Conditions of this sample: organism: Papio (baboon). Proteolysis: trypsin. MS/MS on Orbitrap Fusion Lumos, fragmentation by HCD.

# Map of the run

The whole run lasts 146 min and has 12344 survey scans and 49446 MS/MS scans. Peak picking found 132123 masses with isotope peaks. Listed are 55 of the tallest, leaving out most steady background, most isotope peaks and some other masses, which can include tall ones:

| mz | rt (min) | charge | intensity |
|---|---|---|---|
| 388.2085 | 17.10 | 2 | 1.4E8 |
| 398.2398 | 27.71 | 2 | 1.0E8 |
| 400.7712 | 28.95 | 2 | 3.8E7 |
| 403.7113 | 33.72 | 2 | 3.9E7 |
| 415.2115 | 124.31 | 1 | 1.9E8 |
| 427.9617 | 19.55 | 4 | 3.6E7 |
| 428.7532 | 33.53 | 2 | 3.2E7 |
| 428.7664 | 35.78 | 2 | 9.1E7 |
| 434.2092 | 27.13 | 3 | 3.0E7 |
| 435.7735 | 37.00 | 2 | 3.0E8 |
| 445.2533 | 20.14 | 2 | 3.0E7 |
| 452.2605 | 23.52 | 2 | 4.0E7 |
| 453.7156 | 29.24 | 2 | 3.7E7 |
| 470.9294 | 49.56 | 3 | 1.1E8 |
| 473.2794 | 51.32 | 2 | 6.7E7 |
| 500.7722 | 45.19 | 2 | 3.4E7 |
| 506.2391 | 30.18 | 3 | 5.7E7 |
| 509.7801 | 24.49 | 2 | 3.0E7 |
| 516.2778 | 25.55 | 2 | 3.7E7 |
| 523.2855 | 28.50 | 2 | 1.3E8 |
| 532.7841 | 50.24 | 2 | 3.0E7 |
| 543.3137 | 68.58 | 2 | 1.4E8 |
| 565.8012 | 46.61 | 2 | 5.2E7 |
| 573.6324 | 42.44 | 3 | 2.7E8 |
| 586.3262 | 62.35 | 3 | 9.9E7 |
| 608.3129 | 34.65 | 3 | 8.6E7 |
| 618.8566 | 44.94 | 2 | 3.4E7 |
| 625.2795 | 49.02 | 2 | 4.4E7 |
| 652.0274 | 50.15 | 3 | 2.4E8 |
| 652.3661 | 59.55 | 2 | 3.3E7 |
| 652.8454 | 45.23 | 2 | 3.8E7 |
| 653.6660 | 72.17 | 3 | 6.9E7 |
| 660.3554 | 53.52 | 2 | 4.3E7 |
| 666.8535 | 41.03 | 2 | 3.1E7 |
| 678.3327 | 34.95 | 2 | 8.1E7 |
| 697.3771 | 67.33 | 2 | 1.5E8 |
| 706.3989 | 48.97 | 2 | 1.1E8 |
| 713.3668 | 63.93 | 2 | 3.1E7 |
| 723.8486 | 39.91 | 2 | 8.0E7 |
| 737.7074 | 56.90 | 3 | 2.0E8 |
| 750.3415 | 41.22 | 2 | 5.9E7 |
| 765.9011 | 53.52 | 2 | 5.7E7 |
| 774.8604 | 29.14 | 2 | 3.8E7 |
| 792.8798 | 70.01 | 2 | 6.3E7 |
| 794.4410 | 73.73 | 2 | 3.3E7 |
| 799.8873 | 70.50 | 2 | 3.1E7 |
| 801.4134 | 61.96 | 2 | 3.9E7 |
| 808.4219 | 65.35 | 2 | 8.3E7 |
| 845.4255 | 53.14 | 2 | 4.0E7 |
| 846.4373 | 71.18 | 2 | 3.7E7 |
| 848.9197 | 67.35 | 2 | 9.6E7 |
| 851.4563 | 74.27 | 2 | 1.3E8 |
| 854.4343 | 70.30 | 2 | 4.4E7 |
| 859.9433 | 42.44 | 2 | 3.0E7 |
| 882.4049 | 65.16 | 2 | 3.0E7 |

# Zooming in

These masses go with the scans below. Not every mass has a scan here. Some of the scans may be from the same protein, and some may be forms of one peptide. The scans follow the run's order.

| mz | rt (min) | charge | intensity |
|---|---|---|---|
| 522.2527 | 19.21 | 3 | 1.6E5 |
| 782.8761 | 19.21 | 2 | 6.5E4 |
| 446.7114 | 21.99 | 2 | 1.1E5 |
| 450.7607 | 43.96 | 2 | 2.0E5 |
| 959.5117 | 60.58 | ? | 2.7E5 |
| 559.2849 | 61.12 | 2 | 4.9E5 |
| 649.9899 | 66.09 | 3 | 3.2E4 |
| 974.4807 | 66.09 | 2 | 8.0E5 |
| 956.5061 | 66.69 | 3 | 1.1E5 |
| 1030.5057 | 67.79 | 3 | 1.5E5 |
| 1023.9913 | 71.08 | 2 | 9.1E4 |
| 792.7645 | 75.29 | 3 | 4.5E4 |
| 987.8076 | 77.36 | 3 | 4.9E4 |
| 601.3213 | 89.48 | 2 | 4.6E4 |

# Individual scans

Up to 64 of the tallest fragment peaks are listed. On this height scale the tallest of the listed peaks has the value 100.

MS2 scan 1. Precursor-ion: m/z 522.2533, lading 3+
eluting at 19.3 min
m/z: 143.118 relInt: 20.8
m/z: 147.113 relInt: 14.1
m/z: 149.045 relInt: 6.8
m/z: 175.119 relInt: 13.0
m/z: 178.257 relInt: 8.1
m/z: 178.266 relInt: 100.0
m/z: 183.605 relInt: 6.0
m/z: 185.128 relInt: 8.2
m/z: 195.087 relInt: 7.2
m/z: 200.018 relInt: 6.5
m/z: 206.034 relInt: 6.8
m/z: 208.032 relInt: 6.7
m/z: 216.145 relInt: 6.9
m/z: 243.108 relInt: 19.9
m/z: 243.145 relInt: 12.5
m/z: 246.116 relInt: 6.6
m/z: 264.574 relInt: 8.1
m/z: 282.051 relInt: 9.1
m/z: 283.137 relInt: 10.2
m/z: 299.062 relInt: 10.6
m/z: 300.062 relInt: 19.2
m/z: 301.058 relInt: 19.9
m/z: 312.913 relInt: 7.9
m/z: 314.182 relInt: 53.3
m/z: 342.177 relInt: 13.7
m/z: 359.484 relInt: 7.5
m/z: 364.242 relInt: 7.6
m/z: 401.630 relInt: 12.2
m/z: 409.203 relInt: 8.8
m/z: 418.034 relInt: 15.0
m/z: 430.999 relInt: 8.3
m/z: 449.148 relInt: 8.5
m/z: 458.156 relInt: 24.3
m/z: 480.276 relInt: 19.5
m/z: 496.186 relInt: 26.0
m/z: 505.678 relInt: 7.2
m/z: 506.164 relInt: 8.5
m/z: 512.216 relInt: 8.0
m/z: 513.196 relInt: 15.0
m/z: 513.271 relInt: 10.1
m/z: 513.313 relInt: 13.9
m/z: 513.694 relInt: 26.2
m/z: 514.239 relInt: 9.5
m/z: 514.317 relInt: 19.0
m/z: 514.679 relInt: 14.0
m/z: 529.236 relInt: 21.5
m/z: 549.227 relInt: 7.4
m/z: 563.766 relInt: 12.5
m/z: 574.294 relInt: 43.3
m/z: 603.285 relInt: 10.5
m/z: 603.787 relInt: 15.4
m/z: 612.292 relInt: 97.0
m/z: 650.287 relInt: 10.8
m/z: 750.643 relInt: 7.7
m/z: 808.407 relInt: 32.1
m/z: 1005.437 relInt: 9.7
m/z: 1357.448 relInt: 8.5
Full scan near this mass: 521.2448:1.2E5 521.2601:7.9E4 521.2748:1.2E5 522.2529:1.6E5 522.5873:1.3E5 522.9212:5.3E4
ID: AGGGVPGSSSPHPGTGSR - good, 90%
Source protein: Arf-GAP with GTPase, ANK repeat and PH domain-containing protein 2 (AGAP2, A0A096NYF0, Papio anubis)
Interpreted peaks:
y1	175.119
b4	243.108
a5	314.182
b5	342.177
y12^2	563.766
y6	574.294
y13-H2O^2	603.285
y13-H2O^2 iso1	603.787
y13^2	612.292
y8	808.407

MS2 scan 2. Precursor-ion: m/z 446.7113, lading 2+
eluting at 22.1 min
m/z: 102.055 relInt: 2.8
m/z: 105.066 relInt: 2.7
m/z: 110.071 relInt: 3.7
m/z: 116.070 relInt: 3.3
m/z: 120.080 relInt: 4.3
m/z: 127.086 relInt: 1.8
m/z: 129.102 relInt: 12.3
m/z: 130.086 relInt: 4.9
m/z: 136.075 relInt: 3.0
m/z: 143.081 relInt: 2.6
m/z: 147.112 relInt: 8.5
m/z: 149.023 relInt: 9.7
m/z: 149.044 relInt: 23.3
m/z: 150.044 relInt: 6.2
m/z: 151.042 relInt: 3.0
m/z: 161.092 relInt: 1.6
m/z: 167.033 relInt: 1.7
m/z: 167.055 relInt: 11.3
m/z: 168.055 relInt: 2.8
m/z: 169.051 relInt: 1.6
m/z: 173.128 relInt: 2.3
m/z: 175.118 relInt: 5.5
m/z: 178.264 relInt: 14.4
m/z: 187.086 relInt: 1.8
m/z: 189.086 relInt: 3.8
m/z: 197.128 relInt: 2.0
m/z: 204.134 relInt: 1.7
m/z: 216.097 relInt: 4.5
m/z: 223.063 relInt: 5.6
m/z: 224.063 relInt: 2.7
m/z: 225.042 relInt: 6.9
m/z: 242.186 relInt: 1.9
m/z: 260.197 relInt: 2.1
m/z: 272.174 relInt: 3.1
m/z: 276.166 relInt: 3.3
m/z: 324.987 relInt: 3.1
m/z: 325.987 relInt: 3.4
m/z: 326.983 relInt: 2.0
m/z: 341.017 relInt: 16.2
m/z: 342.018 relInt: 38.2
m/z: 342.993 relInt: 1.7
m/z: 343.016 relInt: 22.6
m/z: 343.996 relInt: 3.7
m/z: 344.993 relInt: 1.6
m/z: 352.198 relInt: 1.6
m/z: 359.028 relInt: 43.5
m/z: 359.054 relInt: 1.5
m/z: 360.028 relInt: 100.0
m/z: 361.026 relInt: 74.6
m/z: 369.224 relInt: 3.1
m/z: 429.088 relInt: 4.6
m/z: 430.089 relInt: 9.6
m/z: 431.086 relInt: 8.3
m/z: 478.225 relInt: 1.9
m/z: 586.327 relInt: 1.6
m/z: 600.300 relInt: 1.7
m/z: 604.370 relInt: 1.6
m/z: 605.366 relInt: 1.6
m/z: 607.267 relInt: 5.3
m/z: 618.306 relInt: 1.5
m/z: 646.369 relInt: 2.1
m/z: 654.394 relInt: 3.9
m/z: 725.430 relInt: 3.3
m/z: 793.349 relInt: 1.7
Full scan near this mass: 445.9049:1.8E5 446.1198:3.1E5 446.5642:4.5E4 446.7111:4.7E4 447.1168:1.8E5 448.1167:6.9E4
ID: VWESDTR - good, 90%
Source protein: Arf-GAP with GTPase, ANK repeat and PH domain-containing protein 2 (AGAP2, A0A096NYF0, Papio anubis)
Interpreted peaks:
E immonium	102.055
y1	175.118
y2	276.166
y4	478.225
y5	607.267
y6	793.349

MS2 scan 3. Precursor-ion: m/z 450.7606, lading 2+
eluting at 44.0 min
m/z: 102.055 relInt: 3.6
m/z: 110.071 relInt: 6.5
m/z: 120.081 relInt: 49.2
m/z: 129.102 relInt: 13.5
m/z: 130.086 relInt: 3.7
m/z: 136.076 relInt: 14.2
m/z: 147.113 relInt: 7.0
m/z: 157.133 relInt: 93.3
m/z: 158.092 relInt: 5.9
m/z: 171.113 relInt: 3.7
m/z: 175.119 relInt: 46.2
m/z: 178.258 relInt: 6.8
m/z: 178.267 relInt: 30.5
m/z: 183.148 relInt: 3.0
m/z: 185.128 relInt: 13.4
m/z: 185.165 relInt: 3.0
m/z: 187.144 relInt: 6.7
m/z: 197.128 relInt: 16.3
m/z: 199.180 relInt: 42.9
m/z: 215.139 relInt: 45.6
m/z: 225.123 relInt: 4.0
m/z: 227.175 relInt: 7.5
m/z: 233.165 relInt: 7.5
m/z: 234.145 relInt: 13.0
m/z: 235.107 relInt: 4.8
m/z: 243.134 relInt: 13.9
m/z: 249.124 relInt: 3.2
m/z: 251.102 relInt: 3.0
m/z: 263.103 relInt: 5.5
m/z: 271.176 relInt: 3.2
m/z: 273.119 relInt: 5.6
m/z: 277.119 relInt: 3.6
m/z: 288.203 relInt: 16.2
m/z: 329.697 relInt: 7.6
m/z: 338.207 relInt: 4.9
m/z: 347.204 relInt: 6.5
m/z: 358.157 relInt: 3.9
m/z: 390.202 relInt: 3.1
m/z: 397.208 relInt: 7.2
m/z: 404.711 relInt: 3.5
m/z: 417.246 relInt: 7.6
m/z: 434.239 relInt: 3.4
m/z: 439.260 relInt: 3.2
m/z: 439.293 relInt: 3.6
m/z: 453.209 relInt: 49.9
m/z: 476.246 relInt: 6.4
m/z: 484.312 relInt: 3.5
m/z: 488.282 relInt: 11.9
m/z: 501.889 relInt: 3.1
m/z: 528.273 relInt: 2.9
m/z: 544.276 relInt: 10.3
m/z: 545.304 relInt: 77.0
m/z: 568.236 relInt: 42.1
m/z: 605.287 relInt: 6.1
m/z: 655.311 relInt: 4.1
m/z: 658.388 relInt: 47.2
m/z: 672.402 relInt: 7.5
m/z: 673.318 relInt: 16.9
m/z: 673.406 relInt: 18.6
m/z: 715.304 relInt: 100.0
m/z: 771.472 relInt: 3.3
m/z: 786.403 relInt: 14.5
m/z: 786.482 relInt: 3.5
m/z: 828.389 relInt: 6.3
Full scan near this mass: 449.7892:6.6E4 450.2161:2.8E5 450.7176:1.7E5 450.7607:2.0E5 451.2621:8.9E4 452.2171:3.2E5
ID: ELLGAELR - firm, 99%
Source protein: Arf-GAP with GTPase, ANK repeat and PH domain-containing protein 2 (AGAP2, A0A096NYF0, Papio anubis)
Interpreted peaks:
a1	102.055
y1-NH3	158.092
y1	175.119
a2	215.139
b2-H2O	225.123
b2	243.134
y2-NH3	271.176
y2	288.203
y6^2	329.697
b3-H2O	338.207
y3	417.246
y4	488.282
y5-NH3	528.273
y5	545.304
y6	658.388
y7	771.472
Probable second peptide in the scan: ILEFYSK [z=2] - y1 147.113, b2 227.175, y2 234.145, y3 397.208, y4 544.276, y5 673.318, y6 786.403

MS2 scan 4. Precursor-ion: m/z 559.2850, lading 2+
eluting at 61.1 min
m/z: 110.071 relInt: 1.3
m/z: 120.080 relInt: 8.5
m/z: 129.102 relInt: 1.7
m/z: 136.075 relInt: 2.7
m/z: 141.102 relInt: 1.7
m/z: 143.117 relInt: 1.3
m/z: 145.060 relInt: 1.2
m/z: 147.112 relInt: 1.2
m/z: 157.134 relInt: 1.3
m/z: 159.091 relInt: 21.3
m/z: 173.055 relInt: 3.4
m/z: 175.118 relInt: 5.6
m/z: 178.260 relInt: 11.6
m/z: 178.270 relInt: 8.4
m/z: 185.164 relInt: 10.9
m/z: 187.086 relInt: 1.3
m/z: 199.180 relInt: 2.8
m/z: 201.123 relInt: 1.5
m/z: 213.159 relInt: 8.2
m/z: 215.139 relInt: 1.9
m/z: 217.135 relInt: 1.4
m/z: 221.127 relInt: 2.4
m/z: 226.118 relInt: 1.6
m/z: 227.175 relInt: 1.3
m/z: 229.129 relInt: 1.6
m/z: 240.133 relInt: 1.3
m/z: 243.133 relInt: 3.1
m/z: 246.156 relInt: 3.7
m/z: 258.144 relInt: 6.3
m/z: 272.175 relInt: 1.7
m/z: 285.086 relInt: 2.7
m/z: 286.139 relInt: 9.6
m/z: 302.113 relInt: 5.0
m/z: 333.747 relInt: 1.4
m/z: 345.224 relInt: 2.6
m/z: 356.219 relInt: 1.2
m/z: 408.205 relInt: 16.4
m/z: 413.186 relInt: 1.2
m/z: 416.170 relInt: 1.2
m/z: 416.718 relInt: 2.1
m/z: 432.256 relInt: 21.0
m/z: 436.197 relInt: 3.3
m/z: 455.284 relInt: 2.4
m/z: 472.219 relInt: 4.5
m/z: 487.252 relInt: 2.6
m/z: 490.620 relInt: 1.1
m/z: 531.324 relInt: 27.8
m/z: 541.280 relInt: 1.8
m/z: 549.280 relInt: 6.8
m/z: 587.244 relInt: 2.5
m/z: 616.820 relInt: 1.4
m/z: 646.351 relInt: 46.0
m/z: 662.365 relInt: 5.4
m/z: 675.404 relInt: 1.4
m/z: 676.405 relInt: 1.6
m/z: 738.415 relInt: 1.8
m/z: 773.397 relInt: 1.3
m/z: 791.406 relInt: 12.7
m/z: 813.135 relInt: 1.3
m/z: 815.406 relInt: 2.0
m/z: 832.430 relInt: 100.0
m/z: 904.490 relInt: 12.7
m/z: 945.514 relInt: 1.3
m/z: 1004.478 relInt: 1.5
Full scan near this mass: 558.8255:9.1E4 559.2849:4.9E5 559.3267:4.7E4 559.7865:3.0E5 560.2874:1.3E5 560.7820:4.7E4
ID: DGIWDVSVAR - firm, 99%
Source protein: WD repeat-containing protein 37 (WDR37, A0A2I3N2U1, Papio anubis)
Interpreted peaks:
a2	145.060
W immonium	159.091
b2	173.055
y1	175.118
y2-NH3	229.129
y2	246.156
a3	258.144
b3	286.139
internal-WD	302.113
y3	345.224
y7-NH3^2	408.205
y7^2	416.718
y4	432.256
b4	472.219
y5	531.324
b5	587.244
y6	646.351
y7-NH3	815.406
y7	832.430
y8	945.514
Probable second peptide in the scan: VLIEILC[Carbamidomethyl]TR [z=2] - b2 213.159, y3 436.197, b4 455.284, y4 549.280, y5 662.365, y6 791.406, y7 904.490

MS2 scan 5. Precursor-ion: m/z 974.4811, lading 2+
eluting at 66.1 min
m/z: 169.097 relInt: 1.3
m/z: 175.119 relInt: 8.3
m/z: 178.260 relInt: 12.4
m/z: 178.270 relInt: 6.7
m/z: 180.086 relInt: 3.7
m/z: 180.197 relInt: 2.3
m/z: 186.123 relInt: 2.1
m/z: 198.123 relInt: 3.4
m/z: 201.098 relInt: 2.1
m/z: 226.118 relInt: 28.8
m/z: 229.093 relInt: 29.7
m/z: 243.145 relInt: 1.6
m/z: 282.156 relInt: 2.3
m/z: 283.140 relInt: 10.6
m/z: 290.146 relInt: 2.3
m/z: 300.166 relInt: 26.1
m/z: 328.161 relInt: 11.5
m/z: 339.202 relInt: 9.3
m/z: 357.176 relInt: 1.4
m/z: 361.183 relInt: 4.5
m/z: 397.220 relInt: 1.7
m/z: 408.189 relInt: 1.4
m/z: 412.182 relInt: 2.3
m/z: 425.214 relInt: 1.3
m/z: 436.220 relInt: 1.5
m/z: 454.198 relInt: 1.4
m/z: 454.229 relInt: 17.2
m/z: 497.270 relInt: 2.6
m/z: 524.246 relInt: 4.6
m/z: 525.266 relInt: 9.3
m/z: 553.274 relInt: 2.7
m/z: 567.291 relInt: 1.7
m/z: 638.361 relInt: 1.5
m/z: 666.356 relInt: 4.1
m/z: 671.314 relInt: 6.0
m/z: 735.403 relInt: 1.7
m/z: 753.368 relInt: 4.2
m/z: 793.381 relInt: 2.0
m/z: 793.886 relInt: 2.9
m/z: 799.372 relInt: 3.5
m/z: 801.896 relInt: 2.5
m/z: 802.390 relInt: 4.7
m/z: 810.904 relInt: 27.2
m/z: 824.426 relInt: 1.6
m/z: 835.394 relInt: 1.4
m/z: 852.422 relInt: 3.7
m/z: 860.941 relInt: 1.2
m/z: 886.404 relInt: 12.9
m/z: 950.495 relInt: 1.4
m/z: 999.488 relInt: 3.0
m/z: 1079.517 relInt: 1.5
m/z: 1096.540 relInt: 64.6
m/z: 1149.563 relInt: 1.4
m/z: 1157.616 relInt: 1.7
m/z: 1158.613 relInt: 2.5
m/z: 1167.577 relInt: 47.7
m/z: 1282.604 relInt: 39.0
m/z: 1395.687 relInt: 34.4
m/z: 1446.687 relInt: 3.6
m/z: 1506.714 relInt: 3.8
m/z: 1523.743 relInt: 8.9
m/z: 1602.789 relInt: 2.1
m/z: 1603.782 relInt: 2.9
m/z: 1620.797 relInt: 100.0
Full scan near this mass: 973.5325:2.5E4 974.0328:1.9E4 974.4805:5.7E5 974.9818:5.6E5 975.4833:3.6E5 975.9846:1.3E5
ID: GGNVPQLDAPISQFYADR - firm, 99%
Source protein: Calcium-dependent secretion activator 1 (A0A2I3MN36, Papio anubis)
Interpreted peaks:
internal-AP	169.097
y1	175.119
internal-PQ-CO	198.123
a3	201.098
internal-PQ	226.118
b3	229.093
y2	290.146
a4	300.166
b4	328.161
internal-PQL	339.202
internal-QLD	357.176
y3	361.183
a5	397.220
b5-NH3	408.189
b5	425.214
internal-PQLD	454.229
y4	524.246
internal-PQLDA	525.266
b6	553.274
a7	638.361
b7	666.356
y5	671.314
y13-H2O^2	753.368
y6	799.372
y14-H2O^2	801.896
y14-NH3^2	802.390
y14^2	810.904
a9	824.426
b9-NH3	835.394
b9	852.422
y7	886.404
y8	999.488
y9-NH3	1079.517
y9	1096.540
y10-H2O	1149.563
y10	1167.577
y11	1282.604
y12	1395.687
y13-NH3	1506.714
y13	1523.743
y14-H2O	1602.789
y14-NH3	1603.782
y14	1620.797

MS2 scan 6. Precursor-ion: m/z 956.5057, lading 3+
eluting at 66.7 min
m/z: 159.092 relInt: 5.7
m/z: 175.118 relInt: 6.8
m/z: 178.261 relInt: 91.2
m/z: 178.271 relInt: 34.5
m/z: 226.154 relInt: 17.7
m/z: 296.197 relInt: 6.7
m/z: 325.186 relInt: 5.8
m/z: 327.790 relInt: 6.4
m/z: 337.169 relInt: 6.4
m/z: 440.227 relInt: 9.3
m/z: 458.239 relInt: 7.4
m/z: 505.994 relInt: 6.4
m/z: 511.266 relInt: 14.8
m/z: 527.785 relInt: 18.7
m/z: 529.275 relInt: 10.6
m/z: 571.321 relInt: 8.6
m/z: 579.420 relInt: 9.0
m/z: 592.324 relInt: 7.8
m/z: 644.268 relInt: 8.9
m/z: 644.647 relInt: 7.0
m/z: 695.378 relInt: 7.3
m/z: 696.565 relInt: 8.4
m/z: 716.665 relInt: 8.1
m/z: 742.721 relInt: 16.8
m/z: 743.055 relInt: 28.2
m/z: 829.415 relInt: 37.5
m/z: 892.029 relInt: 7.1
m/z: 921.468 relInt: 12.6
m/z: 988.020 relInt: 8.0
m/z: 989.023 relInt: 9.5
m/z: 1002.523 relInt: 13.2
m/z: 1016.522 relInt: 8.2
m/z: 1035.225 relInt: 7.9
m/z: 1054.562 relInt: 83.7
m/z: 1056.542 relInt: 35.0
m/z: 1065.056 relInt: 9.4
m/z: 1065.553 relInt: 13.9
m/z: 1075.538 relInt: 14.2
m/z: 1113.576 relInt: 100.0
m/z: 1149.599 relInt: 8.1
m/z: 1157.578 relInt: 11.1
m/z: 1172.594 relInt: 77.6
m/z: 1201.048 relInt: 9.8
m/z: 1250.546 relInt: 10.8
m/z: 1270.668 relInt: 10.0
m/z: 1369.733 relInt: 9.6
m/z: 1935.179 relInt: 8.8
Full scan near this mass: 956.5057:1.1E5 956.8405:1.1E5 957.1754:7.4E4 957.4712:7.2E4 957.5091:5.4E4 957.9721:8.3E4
ID: LSLWAAPPGPPLSGGLSPDPKPGGAPTSSR - good, 90%
Source protein: Arf-GAP with GTPase, ANK repeat and PH domain-containing protein 2 (AGAP2, A0A096NYF0, Papio anubis)
Interpreted peaks:
W immonium	159.092
y1	175.118
b3-H2O	296.197
internal-SLWA	458.239
y11^2	527.785
y5-H2O	529.275
b5	571.321
y9	829.415
y21^2	988.020
y22^2	1016.522
y11	1054.562
y23-NH3^2	1056.542
y23^2	1065.056
y23^2 iso1	1065.553
y24^2	1113.576

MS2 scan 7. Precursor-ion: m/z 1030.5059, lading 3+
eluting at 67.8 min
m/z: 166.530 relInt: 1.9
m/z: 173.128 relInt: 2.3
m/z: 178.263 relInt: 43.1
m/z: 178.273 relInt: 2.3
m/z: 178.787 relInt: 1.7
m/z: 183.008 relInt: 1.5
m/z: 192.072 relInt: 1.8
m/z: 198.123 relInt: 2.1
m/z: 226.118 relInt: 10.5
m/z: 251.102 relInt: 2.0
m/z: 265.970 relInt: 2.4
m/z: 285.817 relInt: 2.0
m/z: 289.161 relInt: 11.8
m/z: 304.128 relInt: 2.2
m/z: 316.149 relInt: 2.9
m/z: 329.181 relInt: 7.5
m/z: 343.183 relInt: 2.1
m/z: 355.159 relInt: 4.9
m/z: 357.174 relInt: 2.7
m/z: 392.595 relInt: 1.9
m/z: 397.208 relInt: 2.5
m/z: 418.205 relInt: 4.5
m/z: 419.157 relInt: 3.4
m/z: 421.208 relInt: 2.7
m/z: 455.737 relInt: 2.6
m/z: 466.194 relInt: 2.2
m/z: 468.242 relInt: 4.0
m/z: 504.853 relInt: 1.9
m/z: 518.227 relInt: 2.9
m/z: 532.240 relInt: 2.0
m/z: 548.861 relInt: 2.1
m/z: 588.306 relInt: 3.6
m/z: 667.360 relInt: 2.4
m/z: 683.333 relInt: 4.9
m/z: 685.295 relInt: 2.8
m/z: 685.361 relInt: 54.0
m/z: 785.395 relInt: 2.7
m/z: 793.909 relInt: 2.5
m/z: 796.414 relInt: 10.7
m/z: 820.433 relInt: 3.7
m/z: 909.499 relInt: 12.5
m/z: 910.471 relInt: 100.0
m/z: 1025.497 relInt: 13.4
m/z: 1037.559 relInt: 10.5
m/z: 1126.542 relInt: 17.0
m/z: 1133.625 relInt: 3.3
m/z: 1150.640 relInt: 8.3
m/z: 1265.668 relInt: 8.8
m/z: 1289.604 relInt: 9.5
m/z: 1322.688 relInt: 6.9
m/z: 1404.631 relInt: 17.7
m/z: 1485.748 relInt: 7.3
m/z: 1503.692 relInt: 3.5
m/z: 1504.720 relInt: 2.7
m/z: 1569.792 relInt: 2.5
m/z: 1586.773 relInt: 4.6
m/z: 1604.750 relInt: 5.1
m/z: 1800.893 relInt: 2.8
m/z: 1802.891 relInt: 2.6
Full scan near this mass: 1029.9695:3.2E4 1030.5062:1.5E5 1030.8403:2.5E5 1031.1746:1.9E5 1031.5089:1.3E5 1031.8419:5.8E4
ID: KAEPQELLQLDGYTVDYTDPQPGLEGGR - firm, 99%
Source protein: Calcium-dependent secretion activator 1 (A0A2I3MN36, Papio anubis)
Interpreted peaks:
internal-PQ-CO	198.123
internal-PQ	226.118
y3	289.161
internal-TVD	316.149
b3	329.181
y7^2	343.183
internal-EPQ	355.159
internal-QLD	357.174
internal-PGLE	397.208
y4	418.205
internal-GYTV	421.208
y9^2	455.737
internal-PQEL	468.242
y6	588.306
b6	683.333
y7	685.361
b14-NH3^2	785.395
b14^2	793.909
b7	796.414
b8	909.499
y9	910.471
y10	1025.497
b9	1037.559
y11	1126.542
b10	1150.640
b11	1265.668
y12	1289.604
b12	1322.688
y13	1404.631
b13	1485.748
y14	1503.692
y15	1604.750
b16	1800.893

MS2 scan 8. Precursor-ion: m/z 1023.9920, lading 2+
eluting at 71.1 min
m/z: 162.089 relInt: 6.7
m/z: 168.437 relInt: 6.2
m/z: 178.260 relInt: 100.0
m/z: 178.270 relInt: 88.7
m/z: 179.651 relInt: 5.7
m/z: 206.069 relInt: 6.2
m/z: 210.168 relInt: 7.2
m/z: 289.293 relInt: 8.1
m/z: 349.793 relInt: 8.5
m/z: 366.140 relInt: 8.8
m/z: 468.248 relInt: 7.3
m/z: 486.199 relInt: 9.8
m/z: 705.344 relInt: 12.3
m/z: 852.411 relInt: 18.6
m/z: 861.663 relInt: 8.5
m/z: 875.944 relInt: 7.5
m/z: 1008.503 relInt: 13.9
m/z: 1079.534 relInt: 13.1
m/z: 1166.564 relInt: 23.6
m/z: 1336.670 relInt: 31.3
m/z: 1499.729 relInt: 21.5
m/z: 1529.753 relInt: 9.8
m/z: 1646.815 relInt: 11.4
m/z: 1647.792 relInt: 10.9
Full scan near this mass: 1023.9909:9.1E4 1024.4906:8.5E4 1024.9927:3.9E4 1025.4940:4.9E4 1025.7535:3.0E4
ID: ANNTFYGLSAGVFTNDIDK - good, 90%
Source protein: aldehyde dehydrogenase (NAD(+)) (ALDH1A1, A0A096P1S4, Papio anubis)
Interpreted peaks:
y6	705.344
y7	852.411
y9	1008.503
y10	1079.534
y11	1166.564
y13	1336.670
y14	1499.729
y15	1646.815

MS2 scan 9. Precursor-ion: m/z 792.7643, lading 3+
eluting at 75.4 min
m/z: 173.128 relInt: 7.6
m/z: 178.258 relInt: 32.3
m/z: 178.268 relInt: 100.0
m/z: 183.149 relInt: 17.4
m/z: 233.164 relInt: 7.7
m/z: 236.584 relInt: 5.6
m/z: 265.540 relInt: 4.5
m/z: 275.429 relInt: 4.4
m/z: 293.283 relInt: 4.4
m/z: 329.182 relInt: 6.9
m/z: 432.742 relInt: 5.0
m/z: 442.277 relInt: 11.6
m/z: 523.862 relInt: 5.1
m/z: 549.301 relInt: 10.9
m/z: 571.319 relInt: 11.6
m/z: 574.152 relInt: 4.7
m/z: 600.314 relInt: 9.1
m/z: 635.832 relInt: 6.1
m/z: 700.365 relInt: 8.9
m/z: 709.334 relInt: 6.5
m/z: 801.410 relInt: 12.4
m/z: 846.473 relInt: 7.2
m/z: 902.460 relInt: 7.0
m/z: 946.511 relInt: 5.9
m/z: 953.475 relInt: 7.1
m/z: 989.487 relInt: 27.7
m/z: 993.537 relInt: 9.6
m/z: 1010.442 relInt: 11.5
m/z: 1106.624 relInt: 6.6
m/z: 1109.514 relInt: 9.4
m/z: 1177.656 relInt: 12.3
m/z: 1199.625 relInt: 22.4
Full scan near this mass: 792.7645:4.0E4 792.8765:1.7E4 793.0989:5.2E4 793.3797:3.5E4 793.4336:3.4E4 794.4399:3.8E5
ID: AKYEQLLFLAPLSTTEEPLGR - firm, 99%
Source protein: Arf-GAP with GTPase, ANK repeat and PH domain-containing protein 2 (AGAP2, A0A096NYF0, Papio anubis)
Interpreted peaks:
y4	442.277
y5	571.319
y11^2	600.314
y12^2	635.832
y6	700.365
y7	801.410
b7	846.473
y8	902.460
y9	989.487
b8	993.537
b9	1106.624
b10	1177.656
y11	1199.625
Probable second peptide in the scan: SIQFVDWC[Carbamidomethyl]PTGFK [z=2] - b3 329.182, y5 549.301, y6 709.334, y8 1010.442, y9 1109.514

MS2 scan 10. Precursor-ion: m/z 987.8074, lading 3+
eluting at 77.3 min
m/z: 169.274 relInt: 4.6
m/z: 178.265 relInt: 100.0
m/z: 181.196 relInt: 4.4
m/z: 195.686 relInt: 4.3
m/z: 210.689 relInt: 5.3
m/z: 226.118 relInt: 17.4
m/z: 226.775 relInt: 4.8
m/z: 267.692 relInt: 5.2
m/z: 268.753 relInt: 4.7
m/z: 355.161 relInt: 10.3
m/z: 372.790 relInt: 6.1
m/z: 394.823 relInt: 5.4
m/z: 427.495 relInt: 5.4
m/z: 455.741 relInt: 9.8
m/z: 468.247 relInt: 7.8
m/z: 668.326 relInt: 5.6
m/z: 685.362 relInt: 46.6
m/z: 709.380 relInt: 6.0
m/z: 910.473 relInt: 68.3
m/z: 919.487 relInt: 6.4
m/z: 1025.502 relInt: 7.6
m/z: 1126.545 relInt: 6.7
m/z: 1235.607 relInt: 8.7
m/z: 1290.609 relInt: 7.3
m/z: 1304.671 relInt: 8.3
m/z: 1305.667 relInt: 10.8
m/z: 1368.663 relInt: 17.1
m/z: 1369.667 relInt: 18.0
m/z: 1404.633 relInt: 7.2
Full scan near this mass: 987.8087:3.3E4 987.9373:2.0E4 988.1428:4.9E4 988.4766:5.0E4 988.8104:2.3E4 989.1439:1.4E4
Relative to scan 7, the neutral mass is about 128.10 Da lighter. The peaks in common include that scan's y7, y9, y9^2, y10, y11 and y13. Moved by the same mass: scan 7's b7 to 668.326 (b6 here).
ID: AEPQELLQLDGYTVDYTDPQPGLEGGR - tentative, 60%
Source protein: Calcium-dependent secretion activator 1 (A0A2I3MN36, Papio anubis), if the peptide is right
Interpreted peaks:
internal-EPQ	355.161
y9^2	455.741
internal-PQEL	468.247
b6	668.326
y7	685.362
y9	910.473
y10	1025.502
y11	1126.545
y13	1404.633

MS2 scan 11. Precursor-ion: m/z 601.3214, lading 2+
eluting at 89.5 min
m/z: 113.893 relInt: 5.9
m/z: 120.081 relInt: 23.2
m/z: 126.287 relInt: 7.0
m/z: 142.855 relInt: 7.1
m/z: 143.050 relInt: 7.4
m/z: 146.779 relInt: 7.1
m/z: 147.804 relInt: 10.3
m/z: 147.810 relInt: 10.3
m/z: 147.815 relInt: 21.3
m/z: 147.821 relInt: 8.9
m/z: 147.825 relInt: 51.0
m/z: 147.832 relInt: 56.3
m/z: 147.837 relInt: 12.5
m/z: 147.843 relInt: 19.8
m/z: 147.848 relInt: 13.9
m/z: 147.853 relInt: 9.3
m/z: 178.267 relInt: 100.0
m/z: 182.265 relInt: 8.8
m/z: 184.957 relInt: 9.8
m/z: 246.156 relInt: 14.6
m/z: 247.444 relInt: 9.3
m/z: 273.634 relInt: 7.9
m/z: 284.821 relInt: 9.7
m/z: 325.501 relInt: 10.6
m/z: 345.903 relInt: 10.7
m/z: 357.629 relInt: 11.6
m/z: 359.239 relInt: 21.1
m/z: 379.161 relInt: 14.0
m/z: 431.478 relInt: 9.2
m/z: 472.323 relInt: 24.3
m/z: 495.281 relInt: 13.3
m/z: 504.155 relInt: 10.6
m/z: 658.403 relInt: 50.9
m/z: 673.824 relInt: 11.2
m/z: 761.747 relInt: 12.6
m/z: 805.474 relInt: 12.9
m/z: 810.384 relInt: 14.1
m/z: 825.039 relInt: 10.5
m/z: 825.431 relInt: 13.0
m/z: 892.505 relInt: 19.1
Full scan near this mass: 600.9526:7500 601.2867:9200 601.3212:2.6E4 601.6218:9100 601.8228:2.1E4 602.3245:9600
ID: [Gln->pyro-Glu]-QTPSFWILAR - firm, 99%
Source protein: NEDD8-activating enzyme E1 regulatory subunit (NAE1, A0A096NJ91, Papio anubis)
Interpreted peaks:
F immonium	120.081
y2	246.156
y3	359.239
b4-H2O	379.161
y4	472.323
y8^2	495.281
y5	658.403
y6	805.474
y7	892.505

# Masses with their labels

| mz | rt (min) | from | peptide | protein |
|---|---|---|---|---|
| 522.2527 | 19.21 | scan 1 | AGGGVPGSSSPHPGTGSR | AGAP2 |
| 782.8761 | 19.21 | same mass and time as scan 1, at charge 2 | AGGGVPGSSSPHPGTGSR | AGAP2 |
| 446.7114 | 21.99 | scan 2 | VWESDTR | AGAP2 |
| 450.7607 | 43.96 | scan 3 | ELLGAELR | AGAP2 |
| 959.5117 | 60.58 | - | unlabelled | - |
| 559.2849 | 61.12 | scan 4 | DGIWDVSVAR | WDR37 |
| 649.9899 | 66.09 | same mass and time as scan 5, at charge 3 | GGNVPQLDAPISQFYADR | Calcium-dependent secretion activator 1 (A0A2I3MN36) |
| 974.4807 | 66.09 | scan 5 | GGNVPQLDAPISQFYADR | Calcium-dependent secretion activator 1 (A0A2I3MN36) |
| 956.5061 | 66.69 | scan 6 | LSLWAAPPGPPLSGGLSPDPKPGGAPTSSR | AGAP2 |
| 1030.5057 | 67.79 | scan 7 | KAEPQELLQLDGYTVDYTDPQPGLEGGR | Calcium-dependent secretion activator 1 (A0A2I3MN36) |
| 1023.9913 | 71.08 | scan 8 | ANNTFYGLSAGVFTNDIDK | ALDH1A1 |
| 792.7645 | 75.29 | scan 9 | AKYEQLLFLAPLSTTEEPLGR | AGAP2 |
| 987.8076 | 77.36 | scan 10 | AEPQELLQLDGYTVDYTDPQPGLEGGR (uncertain) | Calcium-dependent secretion activator 1 (A0A2I3MN36), if the peptide is right |
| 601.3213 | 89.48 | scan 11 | [Gln->pyro-Glu]-QTPSFWILAR | NAE1 |

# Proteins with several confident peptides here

- Scans 1, 2, 3, 6 and 9: 5 peptides of Arf-GAP with GTPase, ANK repeat and PH domain-containing protein 2 (AGAP2, A0A096NYF0, Papio anubis). These scans cover residues 112-141, 159-176, 379-386, 1010-1016 and 1036-1056 of its 1192 residues.
- Scans 5 and 7: 2 peptides of Calcium-dependent secretion activator 1 (A0A2I3MN36, Papio anubis). These scans cover residues 438-465 and 517-534 of its 1245 residues. Scan 10 may belong here too.